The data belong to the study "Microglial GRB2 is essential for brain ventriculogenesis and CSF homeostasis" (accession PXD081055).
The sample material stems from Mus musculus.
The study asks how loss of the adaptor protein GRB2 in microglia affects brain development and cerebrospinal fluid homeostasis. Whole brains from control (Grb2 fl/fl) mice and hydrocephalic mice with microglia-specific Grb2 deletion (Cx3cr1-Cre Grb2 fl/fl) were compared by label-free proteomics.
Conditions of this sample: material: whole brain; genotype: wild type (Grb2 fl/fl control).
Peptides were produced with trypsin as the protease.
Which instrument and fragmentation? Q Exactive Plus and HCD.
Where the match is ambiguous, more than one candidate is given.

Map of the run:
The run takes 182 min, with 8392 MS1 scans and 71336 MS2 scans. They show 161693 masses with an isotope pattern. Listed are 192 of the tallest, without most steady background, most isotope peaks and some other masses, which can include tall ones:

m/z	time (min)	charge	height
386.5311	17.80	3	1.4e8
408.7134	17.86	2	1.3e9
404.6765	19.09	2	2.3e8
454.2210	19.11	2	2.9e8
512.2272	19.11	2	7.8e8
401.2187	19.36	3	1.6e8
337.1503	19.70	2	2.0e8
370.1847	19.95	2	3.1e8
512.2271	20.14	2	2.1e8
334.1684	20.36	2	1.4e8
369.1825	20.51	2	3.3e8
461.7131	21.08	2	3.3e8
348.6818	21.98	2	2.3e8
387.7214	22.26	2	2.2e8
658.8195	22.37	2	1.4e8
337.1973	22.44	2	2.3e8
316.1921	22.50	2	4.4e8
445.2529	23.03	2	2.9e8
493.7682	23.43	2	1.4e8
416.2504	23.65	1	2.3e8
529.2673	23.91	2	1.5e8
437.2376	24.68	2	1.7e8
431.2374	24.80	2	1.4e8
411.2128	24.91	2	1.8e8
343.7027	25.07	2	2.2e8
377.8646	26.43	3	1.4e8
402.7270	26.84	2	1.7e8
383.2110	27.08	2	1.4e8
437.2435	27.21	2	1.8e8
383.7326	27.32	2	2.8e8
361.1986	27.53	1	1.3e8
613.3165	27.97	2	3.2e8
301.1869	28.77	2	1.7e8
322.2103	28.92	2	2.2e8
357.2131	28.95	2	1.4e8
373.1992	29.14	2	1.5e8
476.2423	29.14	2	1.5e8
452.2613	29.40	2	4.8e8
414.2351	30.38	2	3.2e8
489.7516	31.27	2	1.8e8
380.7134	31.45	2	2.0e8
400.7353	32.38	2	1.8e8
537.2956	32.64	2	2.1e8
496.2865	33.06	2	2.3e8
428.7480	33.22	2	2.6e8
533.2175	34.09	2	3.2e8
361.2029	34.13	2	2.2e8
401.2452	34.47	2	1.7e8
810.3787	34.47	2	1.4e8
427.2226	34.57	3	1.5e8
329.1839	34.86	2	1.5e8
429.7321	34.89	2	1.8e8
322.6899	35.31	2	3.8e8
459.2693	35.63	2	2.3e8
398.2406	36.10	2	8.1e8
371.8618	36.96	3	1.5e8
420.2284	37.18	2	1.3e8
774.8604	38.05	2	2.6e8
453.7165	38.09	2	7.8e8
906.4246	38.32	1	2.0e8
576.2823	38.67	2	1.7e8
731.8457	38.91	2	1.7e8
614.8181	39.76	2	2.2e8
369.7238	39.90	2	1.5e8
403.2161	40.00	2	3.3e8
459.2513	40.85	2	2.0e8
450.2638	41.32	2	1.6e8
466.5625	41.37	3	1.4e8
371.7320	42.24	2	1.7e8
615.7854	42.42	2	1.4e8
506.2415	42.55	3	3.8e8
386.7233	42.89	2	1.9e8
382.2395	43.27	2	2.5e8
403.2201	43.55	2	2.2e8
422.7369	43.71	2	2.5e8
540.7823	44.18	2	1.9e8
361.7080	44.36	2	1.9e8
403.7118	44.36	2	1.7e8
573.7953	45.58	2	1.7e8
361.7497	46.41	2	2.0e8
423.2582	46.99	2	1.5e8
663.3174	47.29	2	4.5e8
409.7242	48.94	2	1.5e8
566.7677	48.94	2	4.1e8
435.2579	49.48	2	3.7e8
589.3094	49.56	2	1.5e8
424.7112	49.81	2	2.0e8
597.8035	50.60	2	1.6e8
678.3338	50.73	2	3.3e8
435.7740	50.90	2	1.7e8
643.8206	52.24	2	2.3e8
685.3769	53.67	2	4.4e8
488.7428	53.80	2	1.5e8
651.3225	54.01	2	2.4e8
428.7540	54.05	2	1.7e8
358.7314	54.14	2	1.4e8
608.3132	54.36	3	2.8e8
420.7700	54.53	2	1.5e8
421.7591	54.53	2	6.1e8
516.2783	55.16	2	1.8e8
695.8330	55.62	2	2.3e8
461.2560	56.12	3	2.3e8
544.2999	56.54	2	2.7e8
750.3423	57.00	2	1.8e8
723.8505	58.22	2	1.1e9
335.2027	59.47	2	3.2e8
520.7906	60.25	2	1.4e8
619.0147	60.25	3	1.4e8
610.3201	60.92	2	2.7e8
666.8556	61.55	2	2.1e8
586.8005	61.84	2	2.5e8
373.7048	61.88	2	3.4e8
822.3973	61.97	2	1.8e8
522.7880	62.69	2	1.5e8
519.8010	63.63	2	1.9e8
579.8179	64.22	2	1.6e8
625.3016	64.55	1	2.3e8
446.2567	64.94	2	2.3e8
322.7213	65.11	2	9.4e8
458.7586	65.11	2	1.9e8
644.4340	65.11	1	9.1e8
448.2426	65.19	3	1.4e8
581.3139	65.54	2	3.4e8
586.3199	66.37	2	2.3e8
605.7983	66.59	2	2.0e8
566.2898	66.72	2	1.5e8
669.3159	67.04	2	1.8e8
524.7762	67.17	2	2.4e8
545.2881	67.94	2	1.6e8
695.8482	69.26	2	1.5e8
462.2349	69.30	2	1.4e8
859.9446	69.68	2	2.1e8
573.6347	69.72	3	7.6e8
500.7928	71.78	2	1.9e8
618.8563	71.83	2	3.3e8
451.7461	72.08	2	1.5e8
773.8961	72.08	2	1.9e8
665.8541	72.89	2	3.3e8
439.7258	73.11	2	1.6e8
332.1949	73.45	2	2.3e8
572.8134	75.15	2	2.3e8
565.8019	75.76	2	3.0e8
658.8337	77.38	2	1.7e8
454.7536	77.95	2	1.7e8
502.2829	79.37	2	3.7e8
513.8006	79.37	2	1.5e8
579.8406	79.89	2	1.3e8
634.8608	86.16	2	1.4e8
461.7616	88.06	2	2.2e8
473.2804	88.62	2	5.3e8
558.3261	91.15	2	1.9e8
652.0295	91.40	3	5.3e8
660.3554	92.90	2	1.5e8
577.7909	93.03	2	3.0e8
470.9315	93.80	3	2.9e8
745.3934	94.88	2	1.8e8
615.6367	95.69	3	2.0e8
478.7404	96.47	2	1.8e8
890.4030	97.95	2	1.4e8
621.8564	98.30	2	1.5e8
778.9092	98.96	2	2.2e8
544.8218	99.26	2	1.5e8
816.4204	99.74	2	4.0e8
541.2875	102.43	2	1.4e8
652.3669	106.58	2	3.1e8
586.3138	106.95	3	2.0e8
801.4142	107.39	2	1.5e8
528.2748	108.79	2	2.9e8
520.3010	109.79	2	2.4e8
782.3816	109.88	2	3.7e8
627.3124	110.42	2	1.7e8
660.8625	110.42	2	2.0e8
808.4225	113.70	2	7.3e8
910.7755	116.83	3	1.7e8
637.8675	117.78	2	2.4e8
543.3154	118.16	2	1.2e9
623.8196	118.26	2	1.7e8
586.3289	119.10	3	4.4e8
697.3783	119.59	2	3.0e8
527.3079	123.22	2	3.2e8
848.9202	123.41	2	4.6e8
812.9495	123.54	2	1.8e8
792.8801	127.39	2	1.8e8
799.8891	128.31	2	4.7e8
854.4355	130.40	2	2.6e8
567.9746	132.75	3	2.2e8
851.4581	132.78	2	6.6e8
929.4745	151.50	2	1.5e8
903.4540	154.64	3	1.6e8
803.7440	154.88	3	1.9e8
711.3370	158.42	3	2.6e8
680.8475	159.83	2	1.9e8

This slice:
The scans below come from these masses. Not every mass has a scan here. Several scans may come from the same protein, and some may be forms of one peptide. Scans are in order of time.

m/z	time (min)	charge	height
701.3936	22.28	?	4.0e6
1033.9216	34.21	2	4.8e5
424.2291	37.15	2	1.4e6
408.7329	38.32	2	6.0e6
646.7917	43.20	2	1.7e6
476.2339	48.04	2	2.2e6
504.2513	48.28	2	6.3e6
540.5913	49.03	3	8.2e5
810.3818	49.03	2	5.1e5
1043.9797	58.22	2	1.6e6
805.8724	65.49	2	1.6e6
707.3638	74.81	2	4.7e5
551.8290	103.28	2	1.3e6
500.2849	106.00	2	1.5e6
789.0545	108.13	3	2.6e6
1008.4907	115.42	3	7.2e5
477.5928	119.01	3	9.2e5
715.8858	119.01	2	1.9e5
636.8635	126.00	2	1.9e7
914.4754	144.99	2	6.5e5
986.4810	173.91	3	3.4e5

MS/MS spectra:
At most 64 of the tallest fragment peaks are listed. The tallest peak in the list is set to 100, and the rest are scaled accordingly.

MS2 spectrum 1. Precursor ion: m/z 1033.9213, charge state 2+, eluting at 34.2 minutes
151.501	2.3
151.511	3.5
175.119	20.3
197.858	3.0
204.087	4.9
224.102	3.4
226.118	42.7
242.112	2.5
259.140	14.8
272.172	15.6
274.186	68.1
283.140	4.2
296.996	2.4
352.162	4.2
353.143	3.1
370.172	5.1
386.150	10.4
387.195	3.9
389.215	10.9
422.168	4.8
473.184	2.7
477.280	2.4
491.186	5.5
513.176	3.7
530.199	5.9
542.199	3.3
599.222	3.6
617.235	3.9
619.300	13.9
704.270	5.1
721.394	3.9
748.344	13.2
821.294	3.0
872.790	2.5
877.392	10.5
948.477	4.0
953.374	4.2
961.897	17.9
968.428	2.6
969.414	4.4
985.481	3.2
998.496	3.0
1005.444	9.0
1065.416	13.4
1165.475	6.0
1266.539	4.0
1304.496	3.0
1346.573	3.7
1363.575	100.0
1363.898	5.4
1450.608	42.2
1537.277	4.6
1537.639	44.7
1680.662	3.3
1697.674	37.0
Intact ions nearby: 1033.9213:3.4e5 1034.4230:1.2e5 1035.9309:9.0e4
Proposed peptide: SGPQC[Carbamidomethyl]SSPTC[Carbamidomethyl]QEETEDVR 99%
Source protein: Palmdelphin (Palmd, Q9JHU2)
Ion assignments: 175.119 [y1]; 224.102 [b3-H2O]; 226.118 [int PQ]; 242.112 [b3]; 274.186 [y2]; 283.140 [int GPQ]; 352.162 [b4-H2O]; 353.143 [b4-NH3]; 370.172 [b4]; 386.150 [int PQC[Carbamidomethyl]]; 389.215 [y3]; 473.184 [int PQC[Carbamidomethyl]S]; 513.176 [b5-NH3]; 530.199 [b5]; 599.222 [b6-H2O]; 617.235 [b6]; 619.300 [y5]; 704.270 [b7]; 748.344 [y6]; 877.392 [y7]; 953.374 [y16-NH3++]; 961.897 [y16++]; 1005.444 [y8]; 1165.475 [y9]; 1266.539 [y10]; 1363.575 [y11]; 1450.608 [y12]; 1537.639 [y13]; 1680.662 [y14-NH3]; 1697.674 [y14]

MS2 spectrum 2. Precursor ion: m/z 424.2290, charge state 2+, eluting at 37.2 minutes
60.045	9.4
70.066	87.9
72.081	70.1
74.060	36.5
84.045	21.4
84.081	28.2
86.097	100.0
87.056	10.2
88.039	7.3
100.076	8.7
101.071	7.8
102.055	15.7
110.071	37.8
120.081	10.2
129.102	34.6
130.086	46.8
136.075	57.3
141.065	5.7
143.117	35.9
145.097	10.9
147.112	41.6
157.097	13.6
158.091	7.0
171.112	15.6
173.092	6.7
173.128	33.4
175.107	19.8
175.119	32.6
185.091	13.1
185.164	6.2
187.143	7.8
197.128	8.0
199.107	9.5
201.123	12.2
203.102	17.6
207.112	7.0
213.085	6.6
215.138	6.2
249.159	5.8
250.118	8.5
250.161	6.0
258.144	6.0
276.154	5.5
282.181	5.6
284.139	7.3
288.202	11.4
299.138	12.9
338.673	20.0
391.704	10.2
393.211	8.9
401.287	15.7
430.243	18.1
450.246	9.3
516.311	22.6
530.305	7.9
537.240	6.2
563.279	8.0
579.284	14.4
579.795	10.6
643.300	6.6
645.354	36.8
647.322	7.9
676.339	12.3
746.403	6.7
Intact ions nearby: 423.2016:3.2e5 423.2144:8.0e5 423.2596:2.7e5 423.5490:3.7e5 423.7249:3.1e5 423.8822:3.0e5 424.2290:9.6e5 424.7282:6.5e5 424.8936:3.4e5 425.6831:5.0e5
Proposed peptide: TTEDIIR 99%
Source protein: Palmdelphin (Palmd, Q9JHU2)
Ion assignments: 74.060 [a1]; 84.045 [E-H2O immonium]; 86.097 [L/I immonium]; 88.039 [D immonium]; 102.055 [E immonium]; 158.091 [y1-NH3]; 175.107 [a2]; 175.119 [y1]; 185.091 [b2-H2O]; 203.102 [b2]; 288.202 [y2]; 401.287 [y3]; 516.311 [y4]; 645.354 [y5]; 746.403 [y6]

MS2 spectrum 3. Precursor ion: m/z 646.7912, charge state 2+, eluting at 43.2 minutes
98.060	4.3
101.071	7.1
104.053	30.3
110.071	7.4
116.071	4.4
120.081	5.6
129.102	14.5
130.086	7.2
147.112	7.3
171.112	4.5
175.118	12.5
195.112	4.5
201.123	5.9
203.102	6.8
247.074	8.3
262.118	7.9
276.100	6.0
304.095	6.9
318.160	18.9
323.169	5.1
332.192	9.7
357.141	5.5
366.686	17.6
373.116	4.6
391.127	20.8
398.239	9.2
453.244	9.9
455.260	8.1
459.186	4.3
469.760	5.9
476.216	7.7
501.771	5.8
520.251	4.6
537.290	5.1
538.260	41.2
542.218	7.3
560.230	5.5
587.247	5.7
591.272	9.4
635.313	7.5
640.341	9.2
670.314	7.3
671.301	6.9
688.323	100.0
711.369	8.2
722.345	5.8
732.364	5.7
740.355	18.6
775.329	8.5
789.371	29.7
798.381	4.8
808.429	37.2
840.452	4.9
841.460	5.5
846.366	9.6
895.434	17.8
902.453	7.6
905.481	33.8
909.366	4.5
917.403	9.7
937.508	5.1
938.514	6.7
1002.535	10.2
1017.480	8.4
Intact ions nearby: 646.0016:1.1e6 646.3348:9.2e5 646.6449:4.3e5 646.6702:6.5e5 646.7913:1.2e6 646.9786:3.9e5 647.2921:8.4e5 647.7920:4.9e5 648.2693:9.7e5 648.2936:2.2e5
Proposed peptide: SGMDLTPGSDNAK 99%
Source protein: Astrotactin-1 (Astn1, Q61137)
Ion assignments: 104.053 [M immonium]; 129.102 [y1-H2O]; 130.086 [y1-NH3]; 147.112 [y1]; 201.123 [y2-NH3]; 276.100 [b3]; 304.095 [int GMD]; 332.192 [y3]; 357.141 [int PGSD]; 373.116 [b4-H2O]; 391.127 [b4]; 542.218 [int PGSDNA]; 587.247 [b6-H2O]; 591.272 [y6]; 670.314 [y7-H2O]; 671.301 [y7-NH3]; 688.323 [y7]; 789.371 [y8]; 846.366 [b9]; 902.453 [y9]; 1017.480 [y10]

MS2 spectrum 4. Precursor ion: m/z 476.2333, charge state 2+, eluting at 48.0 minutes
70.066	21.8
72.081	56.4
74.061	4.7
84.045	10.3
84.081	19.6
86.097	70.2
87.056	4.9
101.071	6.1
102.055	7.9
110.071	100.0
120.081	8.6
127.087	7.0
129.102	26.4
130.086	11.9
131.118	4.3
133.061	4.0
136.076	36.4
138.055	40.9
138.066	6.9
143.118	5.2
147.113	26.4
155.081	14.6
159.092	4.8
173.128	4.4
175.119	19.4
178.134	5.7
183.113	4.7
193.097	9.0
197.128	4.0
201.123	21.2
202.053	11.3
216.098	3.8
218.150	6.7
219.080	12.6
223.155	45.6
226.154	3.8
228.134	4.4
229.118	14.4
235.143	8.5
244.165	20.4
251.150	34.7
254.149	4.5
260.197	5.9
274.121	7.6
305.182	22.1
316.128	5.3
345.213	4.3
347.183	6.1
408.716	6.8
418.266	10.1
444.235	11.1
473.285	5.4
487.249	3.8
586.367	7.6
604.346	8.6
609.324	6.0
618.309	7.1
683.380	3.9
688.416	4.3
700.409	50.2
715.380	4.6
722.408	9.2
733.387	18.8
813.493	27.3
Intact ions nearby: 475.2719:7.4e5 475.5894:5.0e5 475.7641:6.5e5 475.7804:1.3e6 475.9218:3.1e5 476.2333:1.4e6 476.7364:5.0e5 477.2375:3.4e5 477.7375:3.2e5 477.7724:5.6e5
Proposed peptide: AM[Oxidation]EWISAK 99%
Source protein: ATP-dependent 6-phosphofructokinase, platelet type (Pfkp, Q9WUA3)
Ion assignments: 84.045 [E-H2O immonium]; 84.081 [K-NH3 immonium]; 86.097 [L/I immonium]; 102.055 [E immonium]; 129.102 [y1-H2O]; 130.086 [y1-NH3]; 147.113 [y1]; 155.081 [b2-CH4SO]; 159.092 [W immonium]; 201.123 [y2-NH3]; 218.150 [y2]; 219.080 [b2]; 305.182 [y3]; 418.266 [y4]; 444.235 [precursor-CH4SO++]; 604.346 [y5]; 715.380 [y6-H2O]; 733.387 [y6]

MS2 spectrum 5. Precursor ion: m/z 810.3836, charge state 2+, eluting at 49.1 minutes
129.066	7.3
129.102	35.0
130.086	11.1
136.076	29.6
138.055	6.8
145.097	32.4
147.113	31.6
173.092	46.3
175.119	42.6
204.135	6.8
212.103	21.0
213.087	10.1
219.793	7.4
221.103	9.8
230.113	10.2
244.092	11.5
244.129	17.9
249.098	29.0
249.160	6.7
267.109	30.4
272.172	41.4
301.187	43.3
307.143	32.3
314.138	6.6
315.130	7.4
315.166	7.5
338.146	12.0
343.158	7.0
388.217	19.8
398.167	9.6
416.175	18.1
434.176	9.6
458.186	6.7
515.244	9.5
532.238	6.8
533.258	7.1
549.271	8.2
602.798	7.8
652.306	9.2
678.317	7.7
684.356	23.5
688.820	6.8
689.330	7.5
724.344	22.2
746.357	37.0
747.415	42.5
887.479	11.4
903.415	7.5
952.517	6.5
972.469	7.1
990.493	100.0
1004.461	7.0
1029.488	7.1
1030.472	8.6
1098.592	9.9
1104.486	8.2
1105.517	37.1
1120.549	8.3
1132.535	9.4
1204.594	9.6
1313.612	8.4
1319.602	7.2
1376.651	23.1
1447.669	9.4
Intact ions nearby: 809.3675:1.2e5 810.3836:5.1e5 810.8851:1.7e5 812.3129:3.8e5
Proposed peptide: TAAGDVDPSKELEC[Carbamidomethyl]K 99%
Source protein: Astrotactin-1 (Astn1, Q61137)
Ion assignments: 129.066 [int AG]; 129.102 [y1-H2O]; 130.086 [y1-NH3]; 145.097 [a2]; 147.113 [y1]; 173.092 [b2]; 213.087 [int DP]; 244.092 [int AGD]; 244.129 [b3]; 307.143 [y2]; 315.130 [int AAGD]; 398.167 [b5-H2O]; 416.175 [b5]; 515.244 [b6]; 532.238 [y4-NH3]; 549.271 [y4]; 602.798 [y10++]; 678.317 [y5]; 684.356 [int PSKELE]; 688.820 [y12++]; 724.344 [y13++]; 972.469 [y8-H2O]; 990.493 [y8]; 1105.517 [y9]; 1204.594 [y10]; 1313.612 [b13]; 1319.602 [y11]; 1376.651 [y12]; 1447.669 [y13]

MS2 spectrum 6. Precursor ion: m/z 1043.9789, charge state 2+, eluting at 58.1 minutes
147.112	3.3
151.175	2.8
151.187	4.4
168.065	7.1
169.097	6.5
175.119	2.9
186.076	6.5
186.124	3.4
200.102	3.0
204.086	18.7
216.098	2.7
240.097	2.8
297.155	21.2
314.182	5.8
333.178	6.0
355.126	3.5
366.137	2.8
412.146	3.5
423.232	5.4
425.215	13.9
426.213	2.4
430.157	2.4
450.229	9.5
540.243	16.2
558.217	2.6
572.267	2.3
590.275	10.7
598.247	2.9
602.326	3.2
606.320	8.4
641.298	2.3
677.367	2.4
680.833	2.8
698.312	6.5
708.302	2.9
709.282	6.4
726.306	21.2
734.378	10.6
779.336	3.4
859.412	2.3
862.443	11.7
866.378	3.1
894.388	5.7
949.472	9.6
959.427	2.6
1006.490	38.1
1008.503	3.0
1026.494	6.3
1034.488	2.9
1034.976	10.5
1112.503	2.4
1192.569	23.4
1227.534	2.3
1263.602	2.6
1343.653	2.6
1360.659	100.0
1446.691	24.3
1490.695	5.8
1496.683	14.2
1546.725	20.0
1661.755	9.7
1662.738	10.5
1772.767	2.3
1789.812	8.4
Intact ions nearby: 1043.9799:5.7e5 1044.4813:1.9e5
Proposed peptide: PAQQDGEPAWGSGAGAGVTSSR with an M+1 precursor 90%
Source protein: Reticulon-1 (Rtn1, Q8K0T0)
Ion assignments: 169.097 [b2]; 175.119 [y1]; 200.102 [int AQ]; 216.098 [int SGA]; 297.155 [b3]; 425.215 [b4]; 430.157 [int QDGE]; 450.229 [y4]; 540.243 [b5]; 606.320 [y6]; 680.833 [y15++]; 698.312 [a7]; 708.302 [b7-H2O]; 709.282 [b7-NH3]; 726.306 [b7]; 734.378 [y8]; 862.443 [y10]; 894.388 [b9]; 949.472 [y11]; 959.427 [y20++]; 1006.490 [y12]; 1034.488 [precursor-H2O++]; 1034.976 [precursor-NH3++]; 1192.569 [y13]; 1263.602 [y14]; 1360.659 [y15]; 1546.725 [y17]; 1661.755 [y18]; 1772.767 [y19-NH3]; 1789.812 [y19]

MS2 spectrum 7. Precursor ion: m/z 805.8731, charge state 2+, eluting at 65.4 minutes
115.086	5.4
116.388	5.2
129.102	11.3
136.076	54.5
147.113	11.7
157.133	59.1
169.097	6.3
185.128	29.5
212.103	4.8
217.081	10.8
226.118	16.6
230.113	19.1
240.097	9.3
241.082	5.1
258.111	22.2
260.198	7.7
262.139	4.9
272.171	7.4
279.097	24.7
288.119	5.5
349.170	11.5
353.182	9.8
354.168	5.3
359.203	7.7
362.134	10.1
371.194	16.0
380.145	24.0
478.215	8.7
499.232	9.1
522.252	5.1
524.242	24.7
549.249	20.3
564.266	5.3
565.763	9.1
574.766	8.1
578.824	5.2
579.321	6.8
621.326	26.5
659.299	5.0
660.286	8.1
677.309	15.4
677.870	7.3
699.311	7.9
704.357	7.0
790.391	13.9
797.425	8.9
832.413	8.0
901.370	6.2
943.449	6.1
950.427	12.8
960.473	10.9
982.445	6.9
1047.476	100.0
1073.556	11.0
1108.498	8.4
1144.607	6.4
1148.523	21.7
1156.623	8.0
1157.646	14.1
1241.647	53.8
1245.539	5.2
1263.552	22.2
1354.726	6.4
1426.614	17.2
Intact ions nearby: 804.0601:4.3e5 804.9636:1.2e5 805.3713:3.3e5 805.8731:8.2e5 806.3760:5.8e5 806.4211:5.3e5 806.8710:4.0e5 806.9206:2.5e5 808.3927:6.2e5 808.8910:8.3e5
Proposed peptide: AIYDTPC[Carbamidomethyl]IQAESDK 99%
Source protein: 26S proteasome non-ATPase regulatory subunit 12 (Psmd12, Q9D8W5)
Ion assignments: 129.102 [y1-H2O]; 136.076 [Y immonium]; 147.113 [y1]; 157.133 [a2]; 185.128 [b2]; 217.081 [int DT]; 262.139 [y2]; 279.097 [int YD]; 288.119 [int AES]; 349.170 [y3]; 362.134 [int YDT-H2O]; 380.145 [int YDT]; 478.215 [y4]; 499.232 [int PC[Carbamidomethyl]IQ]; 524.242 [y9++]; 549.249 [y5]; 564.266 [b5]; 565.763 [y10-H2O++]; 574.766 [y10++]; 659.299 [y6-H2O]; 660.286 [y6-NH3]; 677.309 [y6]; 699.311 [int PC[Carbamidomethyl]IQAE]; 790.391 [y7]; 950.427 [y8]; 1047.476 [y9]; 1148.523 [y10]; 1245.539 [b11-NH3]; 1263.552 [y11]; 1426.614 [y12]

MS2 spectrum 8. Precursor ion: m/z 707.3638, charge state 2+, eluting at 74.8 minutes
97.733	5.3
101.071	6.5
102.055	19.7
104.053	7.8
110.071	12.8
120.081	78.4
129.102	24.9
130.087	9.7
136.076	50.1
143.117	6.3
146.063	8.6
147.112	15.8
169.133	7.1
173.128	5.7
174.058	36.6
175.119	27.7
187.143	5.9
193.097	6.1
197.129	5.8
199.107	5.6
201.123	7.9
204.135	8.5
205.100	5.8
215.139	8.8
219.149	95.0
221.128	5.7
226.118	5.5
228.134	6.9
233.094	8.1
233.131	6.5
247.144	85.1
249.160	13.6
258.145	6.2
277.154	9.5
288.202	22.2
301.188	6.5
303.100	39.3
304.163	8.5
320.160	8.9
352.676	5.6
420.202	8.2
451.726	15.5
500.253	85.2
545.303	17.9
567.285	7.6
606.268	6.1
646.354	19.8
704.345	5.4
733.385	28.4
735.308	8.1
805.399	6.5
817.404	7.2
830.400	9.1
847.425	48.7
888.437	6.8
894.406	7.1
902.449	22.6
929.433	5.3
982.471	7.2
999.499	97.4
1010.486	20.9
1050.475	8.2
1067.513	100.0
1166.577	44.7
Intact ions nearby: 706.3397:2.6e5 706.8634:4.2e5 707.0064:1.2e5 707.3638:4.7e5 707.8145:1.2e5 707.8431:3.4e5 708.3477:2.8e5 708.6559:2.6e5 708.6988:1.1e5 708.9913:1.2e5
Proposed peptide: none found

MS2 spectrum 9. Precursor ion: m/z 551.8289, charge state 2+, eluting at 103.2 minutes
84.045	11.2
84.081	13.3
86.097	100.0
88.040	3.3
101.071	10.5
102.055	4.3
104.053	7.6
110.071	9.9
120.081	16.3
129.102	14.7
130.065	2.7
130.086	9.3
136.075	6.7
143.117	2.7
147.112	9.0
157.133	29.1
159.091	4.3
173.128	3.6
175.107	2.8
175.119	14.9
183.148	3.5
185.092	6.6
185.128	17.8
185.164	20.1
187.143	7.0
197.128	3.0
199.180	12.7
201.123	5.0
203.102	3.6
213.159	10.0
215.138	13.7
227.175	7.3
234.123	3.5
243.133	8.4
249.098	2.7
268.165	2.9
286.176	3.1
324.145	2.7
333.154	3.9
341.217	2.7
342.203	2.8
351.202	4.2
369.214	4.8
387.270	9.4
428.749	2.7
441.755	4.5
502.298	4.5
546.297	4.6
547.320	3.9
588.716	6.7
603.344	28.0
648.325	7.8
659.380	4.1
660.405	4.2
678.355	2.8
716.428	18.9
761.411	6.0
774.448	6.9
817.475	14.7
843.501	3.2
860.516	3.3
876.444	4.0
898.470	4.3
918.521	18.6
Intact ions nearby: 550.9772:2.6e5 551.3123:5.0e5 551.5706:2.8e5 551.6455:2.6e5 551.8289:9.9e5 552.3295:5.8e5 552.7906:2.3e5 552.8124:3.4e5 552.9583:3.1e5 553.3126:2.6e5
Proposed peptide: ALTTITDLVR 99%
Source protein: Sphingomyelin phosphodiesterase (Smpd1, Q04519)
Ion assignments: 86.097 [L/I immonium]; 88.040 [D immonium]; 157.133 [a2]; 175.107 [int TT-CO]; 175.119 [y1]; 185.092 [int TT-H2O]; 185.128 [b2]; 185.164 [int LV-CO]; 187.143 [int LT-CO]; 197.128 [int LT-H2O]; 203.102 [int TT]; 213.159 [int LV]; 215.138 [int LT]; 268.165 [b3-H2O]; 286.176 [b3]; 369.214 [b4-H2O]; 387.270 [y3]; 502.298 [y4]; 603.344 [y5]; 716.428 [y6]; 817.475 [y7]; 918.521 [y8]

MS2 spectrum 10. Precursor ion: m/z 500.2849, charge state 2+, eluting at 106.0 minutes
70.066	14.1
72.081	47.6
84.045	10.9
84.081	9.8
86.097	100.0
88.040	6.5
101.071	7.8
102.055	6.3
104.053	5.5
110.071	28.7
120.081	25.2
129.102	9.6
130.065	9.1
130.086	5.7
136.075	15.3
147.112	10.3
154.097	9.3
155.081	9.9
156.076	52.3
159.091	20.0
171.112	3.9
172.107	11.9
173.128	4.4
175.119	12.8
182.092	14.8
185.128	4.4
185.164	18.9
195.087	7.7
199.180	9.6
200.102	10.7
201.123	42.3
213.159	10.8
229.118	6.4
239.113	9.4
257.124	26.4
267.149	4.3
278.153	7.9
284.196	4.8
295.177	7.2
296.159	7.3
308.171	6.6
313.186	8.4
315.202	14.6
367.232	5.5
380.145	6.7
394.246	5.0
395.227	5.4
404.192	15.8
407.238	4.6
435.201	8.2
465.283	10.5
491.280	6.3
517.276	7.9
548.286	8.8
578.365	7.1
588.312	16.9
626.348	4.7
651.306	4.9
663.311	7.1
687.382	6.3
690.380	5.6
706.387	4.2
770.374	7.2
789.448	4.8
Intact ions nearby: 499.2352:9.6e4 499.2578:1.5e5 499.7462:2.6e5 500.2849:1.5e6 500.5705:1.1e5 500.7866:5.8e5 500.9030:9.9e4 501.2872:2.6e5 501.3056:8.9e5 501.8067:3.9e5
Proposed peptide: QALVAIFTH 99%
Source protein: Cytoplasmic dynein 1 heavy chain 1 (Dync1h1, Q9JHU4)
Ion assignments: 72.081 [V immonium]; 84.045 [Q-NH3 immonium]; 86.097 [L/I immonium]; 101.071 [a1]; 110.071 [H immonium]; 120.081 [F immonium]; 156.076 [y1]; 171.112 [int VA]; 172.107 [a2]; 182.092 [b2-H2O]; 185.128 [int AL]; 185.164 [int LV-CO]; 200.102 [b2]; 213.159 [int LV]; 239.113 [y2-H2O]; 257.124 [y2]; 284.196 [int ALV]; 295.177 [b3-H2O]; 296.159 [b3-NH3]; 313.186 [b3]; 394.246 [b4-H2O]; 395.227 [b4-NH3]; 404.192 [y3]; 465.283 [b5-H2O]; 491.280 [precursor-H2O++]; 517.276 [y4]; 578.365 [b6-H2O]; 588.312 [y5]; 687.382 [y6]

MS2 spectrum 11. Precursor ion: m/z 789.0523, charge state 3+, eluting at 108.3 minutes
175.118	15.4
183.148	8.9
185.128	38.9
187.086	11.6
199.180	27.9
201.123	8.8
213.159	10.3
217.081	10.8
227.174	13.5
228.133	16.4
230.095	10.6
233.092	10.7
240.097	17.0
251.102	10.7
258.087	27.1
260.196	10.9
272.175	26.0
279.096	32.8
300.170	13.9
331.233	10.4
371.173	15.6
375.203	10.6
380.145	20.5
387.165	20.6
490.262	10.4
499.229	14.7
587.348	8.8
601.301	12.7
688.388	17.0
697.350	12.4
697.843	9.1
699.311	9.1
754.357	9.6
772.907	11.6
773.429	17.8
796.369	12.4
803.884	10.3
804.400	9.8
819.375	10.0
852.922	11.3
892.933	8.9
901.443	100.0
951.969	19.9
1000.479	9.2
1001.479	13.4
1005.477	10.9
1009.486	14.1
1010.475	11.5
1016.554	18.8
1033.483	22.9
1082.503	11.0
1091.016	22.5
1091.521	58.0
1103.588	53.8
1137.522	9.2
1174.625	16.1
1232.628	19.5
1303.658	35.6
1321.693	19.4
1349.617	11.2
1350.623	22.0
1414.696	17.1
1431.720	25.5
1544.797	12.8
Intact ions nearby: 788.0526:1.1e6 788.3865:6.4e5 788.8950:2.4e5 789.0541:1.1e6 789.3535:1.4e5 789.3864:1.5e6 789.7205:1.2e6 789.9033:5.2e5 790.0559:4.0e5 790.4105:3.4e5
Relative to scan 7, this peptide measures about 754.40 Da heavier. Shared peaks include that scan's b2. Shifted by that mass: scan 7's y2 to 1016.554 (y8 here), y3 to 1103.588 (y9 here), y4 to 1232.628 (y10 here), y5 to 1303.658 (y11 here), y6 to 1431.720 (y12 here).
Proposed peptide: AIYDTPC[Carbamidomethyl]IQAESDKWQQALK 99%
Source protein: 26S proteasome non-ATPase regulatory subunit 12 (Psmd12, Q9D8W5)
Ion assignments: 185.128 [b2]; 217.081 [int DT]; 251.102 [int YD-CO]; 260.196 [y2]; 279.096 [int YD]; 331.233 [y3]; 371.173 [int PC[Carbamidomethyl]I]; 380.145 [int YDT]; 499.229 [int PC[Carbamidomethyl]IQ]; 587.348 [y5]; 699.311 [int PC[Carbamidomethyl]IQAE]; 772.907 [y13++]; 773.429 [y6]; 852.922 [y14++]; 892.933 [y15-NH3++]; 901.443 [y15++]; 951.969 [y16++]; 1000.479 [y17-H2O++]; 1009.486 [y17++]; 1016.554 [y8]; 1082.503 [y18-NH3++]; 1091.016 [y18++]; 1103.588 [y9]; 1232.628 [y10]; 1303.658 [y11]; 1349.617 [b12]; 1414.696 [y12-NH3]; 1431.720 [y12]; 1544.797 [y13]

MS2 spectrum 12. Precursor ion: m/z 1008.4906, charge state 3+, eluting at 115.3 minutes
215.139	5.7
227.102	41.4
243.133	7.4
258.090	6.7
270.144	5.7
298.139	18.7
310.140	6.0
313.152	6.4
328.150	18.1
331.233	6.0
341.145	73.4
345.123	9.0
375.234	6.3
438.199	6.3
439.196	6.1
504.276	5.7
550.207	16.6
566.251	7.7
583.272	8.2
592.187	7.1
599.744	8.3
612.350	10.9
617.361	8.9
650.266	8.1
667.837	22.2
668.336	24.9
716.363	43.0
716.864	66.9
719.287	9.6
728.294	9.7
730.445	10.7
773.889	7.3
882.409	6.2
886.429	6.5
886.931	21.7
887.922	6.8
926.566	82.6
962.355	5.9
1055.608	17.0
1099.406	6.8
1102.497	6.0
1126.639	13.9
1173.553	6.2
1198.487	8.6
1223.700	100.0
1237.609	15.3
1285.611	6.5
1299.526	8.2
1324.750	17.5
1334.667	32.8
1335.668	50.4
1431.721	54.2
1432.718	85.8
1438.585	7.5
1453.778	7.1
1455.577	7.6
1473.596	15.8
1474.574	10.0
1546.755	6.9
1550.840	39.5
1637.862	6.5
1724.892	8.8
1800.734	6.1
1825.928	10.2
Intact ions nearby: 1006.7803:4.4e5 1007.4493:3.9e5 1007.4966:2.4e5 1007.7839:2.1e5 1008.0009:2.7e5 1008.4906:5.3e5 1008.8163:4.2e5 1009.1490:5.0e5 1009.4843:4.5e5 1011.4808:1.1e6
Proposed peptide: C[Carbamidomethyl]PSSC[Carbamidomethyl]PLC[Carbamidomethyl]HVTSSPETPAEPVLLEVTR 90%
Source protein: Astrotactin-1 (Astn1, Q61137)
Ion assignments: 258.090 [b2]; 270.144 [int TPA]; 298.139 [int PAE]; 310.140 [int PET-H2O]; 328.150 [int PET]; 345.123 [b3]; 375.234 [y3]; 504.276 [y4]; 550.207 [b9++]; 592.187 [b5]; 599.744 [b10++]; 612.350 [y11++]; 617.361 [y5]; 650.266 [b11++]; 728.294 [b13-H2O++]; 730.445 [y6]; 926.566 [y8]; 962.355 [b8]; 1055.608 [y9]; 1099.406 [b9]; 1126.639 [y10]; 1198.487 [b10]; 1223.700 [y11]; 1299.526 [b11]; 1324.750 [y12]; 1453.778 [y13]; 1455.577 [b13-H2O]; 1473.596 [b13]; 1550.840 [y14]; 1637.862 [y15]; 1724.892 [y16]; 1800.734 [b16]; 1825.928 [y17]

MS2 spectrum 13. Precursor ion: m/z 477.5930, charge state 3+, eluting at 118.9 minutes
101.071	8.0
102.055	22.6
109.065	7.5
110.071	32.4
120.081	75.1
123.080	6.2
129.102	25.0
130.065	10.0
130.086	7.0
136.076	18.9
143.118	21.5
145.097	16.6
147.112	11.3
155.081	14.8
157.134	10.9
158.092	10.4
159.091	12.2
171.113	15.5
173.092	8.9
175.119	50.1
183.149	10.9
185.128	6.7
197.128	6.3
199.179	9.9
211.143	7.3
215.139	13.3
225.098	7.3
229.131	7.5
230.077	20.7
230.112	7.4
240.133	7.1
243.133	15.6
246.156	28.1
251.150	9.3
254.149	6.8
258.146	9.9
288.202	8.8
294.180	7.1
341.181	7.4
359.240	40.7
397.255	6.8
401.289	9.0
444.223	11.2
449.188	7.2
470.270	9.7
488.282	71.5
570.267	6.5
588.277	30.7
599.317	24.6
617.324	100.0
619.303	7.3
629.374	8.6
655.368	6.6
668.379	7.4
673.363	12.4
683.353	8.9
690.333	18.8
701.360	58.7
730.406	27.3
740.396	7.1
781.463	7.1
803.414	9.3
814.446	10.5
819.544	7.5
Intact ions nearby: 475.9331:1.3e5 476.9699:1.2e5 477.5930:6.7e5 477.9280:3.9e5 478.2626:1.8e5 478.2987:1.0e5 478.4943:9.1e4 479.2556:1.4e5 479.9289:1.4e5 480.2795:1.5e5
Proposed peptide: KEWSGLLEELAR 99%
Source protein: ATP-dependent 6-phosphofructokinase, platelet type (Pfkp, Q9WUA3)
Ion assignments: 102.055 [E immonium]; 143.118 [int GL-CO]; 157.134 [int LA-CO]; 158.092 [y1-NH3]; 159.091 [W immonium]; 171.113 [int GL]; 175.119 [y1]; 185.128 [int LA]; 215.139 [int LE-CO]; 229.131 [y2-NH3]; 240.133 [b2-H2O]; 243.133 [int LE]; 246.156 [y2]; 258.146 [b2]; 359.240 [y3]; 444.223 [b3]; 470.270 [y4-H2O]; 488.282 [y4]; 570.267 [b5-H2O]; 588.277 [b5]; 599.317 [y5-H2O]; 617.324 [y5]; 673.363 [a6]; 683.353 [b6-H2O]; 701.360 [b6]; 730.406 [y6]; 814.446 [b7]

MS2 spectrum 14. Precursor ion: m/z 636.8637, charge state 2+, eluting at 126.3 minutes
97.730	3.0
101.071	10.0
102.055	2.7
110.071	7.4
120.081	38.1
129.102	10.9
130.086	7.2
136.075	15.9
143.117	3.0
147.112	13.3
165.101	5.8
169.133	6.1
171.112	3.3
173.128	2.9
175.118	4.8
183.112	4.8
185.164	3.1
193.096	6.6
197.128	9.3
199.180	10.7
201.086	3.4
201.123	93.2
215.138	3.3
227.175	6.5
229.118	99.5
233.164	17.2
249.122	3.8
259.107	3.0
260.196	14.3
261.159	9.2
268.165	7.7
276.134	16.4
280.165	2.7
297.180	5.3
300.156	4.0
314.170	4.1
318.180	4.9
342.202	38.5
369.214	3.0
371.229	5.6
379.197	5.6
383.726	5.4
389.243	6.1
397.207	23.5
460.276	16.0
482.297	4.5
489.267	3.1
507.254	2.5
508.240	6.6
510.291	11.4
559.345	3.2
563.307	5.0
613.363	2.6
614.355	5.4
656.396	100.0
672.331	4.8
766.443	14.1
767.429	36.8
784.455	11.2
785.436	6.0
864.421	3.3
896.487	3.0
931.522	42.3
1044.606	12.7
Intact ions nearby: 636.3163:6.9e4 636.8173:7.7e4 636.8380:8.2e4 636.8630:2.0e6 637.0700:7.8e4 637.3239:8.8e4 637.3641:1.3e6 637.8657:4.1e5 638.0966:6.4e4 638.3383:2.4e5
Proposed peptide: DLLFQPVAELK 99%
Source protein: ATP-dependent 6-phosphofructokinase, platelet type (Pfkp, Q9WUA3)
Ion assignments: 101.071 [Q immonium]; 102.055 [E immonium]; 120.081 [F immonium]; 129.102 [y1-H2O]; 130.086 [y1-NH3]; 143.117 [int VA-CO]; 147.112 [y1]; 169.133 [int PV-CO]; 171.112 [int VA]; 197.128 [int PV]; 199.180 [int LL-CO]; 201.086 [int AE]; 201.123 [a2]; 227.175 [int LL]; 229.118 [b2]; 233.164 [int LF-CO]; 260.196 [y2]; 261.159 [int LF]; 268.165 [int PVA]; 276.134 [int FQ]; 300.156 [int VAE]; 314.170 [int AEL]; 342.202 [b3]; 371.229 [y3-H2O]; 383.726 [y7-H2O++]; 389.243 [y3]; 397.207 [int PVAE]; 460.276 [y4]; 489.267 [b4]; 510.291 [int PVAEL]; 559.345 [y5]; 656.396 [y6]; 766.443 [y7-H2O]; 767.429 [y7-NH3]; 784.455 [y7]; 931.522 [y8]; 1044.606 [y9]

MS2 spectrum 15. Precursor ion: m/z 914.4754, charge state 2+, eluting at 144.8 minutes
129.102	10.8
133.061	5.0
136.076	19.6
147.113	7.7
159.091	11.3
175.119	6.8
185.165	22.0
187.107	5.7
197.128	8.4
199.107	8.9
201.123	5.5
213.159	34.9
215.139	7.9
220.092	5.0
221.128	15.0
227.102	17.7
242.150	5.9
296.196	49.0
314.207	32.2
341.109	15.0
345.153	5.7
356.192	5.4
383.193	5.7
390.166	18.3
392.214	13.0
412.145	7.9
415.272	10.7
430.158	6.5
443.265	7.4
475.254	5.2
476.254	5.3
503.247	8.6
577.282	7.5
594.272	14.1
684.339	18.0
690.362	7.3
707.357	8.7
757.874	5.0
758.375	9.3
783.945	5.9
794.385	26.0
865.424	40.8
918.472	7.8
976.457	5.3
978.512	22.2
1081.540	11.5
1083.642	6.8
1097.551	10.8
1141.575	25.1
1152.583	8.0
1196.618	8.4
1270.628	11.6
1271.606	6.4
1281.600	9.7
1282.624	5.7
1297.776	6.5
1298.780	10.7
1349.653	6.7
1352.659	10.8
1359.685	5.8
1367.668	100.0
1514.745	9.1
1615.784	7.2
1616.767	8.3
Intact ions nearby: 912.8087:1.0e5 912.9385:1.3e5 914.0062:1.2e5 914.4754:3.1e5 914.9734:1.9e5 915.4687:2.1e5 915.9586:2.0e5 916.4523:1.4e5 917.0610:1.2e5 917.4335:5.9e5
Proposed peptide: VLTFPEYIASLSDSGTK 99%
Source protein: Astrotactin-1 (Astn1, Q61137)
Ion assignments: 129.102 [y1-H2O]; 136.076 [Y immonium]; 147.113 [y1]; 185.165 [a2]; 197.128 [int LT-H2O]; 199.107 [int PE-CO]; 201.123 [int SL]; 213.159 [b2]; 215.139 [int LT]; 227.102 [int PE]; 296.196 [b3-H2O]; 314.207 [b3]; 390.166 [int PEY]; 392.214 [y4]; 443.265 [b4-H2O]; 503.247 [int PEYI]; 594.272 [y6]; 684.339 [y13++]; 707.357 [y7]; 757.874 [y14++]; 794.385 [y8]; 865.424 [y9]; 978.512 [y10]; 1141.575 [y11]; 1270.628 [y12]; 1349.653 [y13-H2O]; 1367.668 [y13]; 1514.745 [y14]; 1615.784 [y15]

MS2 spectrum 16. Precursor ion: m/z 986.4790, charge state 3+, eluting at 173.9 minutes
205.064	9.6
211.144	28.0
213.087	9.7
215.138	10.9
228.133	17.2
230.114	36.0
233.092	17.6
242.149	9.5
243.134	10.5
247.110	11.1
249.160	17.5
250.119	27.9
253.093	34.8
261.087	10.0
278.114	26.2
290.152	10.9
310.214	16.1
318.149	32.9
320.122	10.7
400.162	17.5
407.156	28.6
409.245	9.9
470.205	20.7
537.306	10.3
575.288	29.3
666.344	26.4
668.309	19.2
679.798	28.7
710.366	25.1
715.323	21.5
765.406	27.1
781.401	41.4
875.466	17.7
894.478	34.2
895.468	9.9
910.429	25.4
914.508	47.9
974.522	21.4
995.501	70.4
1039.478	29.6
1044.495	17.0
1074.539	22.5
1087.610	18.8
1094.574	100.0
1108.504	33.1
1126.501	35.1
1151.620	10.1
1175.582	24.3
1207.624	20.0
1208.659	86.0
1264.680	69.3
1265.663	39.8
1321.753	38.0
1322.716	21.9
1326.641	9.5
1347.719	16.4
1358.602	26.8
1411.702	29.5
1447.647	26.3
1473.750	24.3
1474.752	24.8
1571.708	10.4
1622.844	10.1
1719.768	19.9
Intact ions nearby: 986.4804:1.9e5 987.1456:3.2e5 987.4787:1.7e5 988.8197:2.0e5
Proposed peptide: MPDGPVALEESYSAVM[Oxidation]GIVTEVEQYVK 99%
Source protein: Cytoplasmic dynein 1 heavy chain 1 (Dync1h1, Q9JHU4)
Ion assignments: 318.149 [int AVM[Oxidation]]; 409.245 [y3]; 537.306 [y4]; 666.344 [y5]; 668.309 [b7]; 765.406 [y6]; 781.401 [b8]; 910.429 [b9]; 995.501 [y8]; 1039.478 [b10]; 1094.574 [y9]; 1108.504 [b11-H2O]; 1126.501 [b11]; 1264.680 [y11]; 1347.719 [y12-CH4SO]; 1358.602 [b13-H2O]; 1411.702 [y12]; 1447.647 [b14]

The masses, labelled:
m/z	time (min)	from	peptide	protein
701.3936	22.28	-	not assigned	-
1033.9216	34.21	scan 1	SGPQC[Carbamidomethyl]SSPTC[Carbamidomethyl]QEETEDVR	Palmd
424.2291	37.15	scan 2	TTEDIIR	Palmd
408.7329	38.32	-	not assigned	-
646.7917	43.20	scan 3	SGMDLTPGSDNAK	Astn1
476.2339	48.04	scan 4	AM[Oxidation]EWISAK	Pfkp
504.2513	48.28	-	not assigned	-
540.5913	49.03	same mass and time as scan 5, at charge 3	TAAGDVDPSKELEC[Carbamidomethyl]K	Astn1
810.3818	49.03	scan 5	TAAGDVDPSKELEC[Carbamidomethyl]K	Astn1
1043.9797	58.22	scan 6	PAQQDGEPAWGSGAGAGVTSSR with an M+1 precursor	Rtn1
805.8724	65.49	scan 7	AIYDTPC[Carbamidomethyl]IQAESDK	Psmd12
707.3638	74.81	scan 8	not assigned	-
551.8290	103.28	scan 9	ALTTITDLVR	Smpd1
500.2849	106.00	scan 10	QALVAIFTH	Dync1h1
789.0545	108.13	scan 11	AIYDTPC[Carbamidomethyl]IQAESDKWQQALK	Psmd12
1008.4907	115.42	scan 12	C[Carbamidomethyl]PSSC[Carbamidomethyl]PLC[Carbamidomethyl]HVTSSPETPAEPVLLEVTR	Astn1
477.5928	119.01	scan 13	KEWSGLLEELAR	Pfkp
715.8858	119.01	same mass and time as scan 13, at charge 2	KEWSGLLEELAR	Pfkp
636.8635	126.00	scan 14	DLLFQPVAELK	Pfkp
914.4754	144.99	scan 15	VLTFPEYIASLSDSGTK	Astn1
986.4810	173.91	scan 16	MPDGPVALEESYSAVM[Oxidation]GIVTEVEQYVK	Dync1h1

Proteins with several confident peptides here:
- Scans 1 and 2: 2 peptides of Palmdelphin (Palmd, Q9JHU2). These scans cover residues 116-122 and 379-396 of its 551 residues.
- Scans 3, 5, 12 and 15: 4 peptides of Astrotactin-1 (Astn1, Q61137). These scans cover residues 22-36, 282-294, 915-931 and 947-973 of its 1302 residues.
- Scans 4, 13 and 14: 3 peptides of ATP-dependent 6-phosphofructokinase, platelet type (Pfkp, Q9WUA3). These scans cover residues 138-149, 692-699 and 725-735 of its 784 residues.
- Scans 7 and 11: 2 peptides of 26S proteasome non-ATPase regulatory subunit 12 (Psmd12, Q9D8W5). These scans cover residues 249-268 of its 456 residues.
- Scans 10 and 16: 2 peptides of Cytoplasmic dynein 1 heavy chain 1 (Dync1h1, Q9JHU4). These scans cover residues 353-361 and 1024-1050 of its 4644 residues.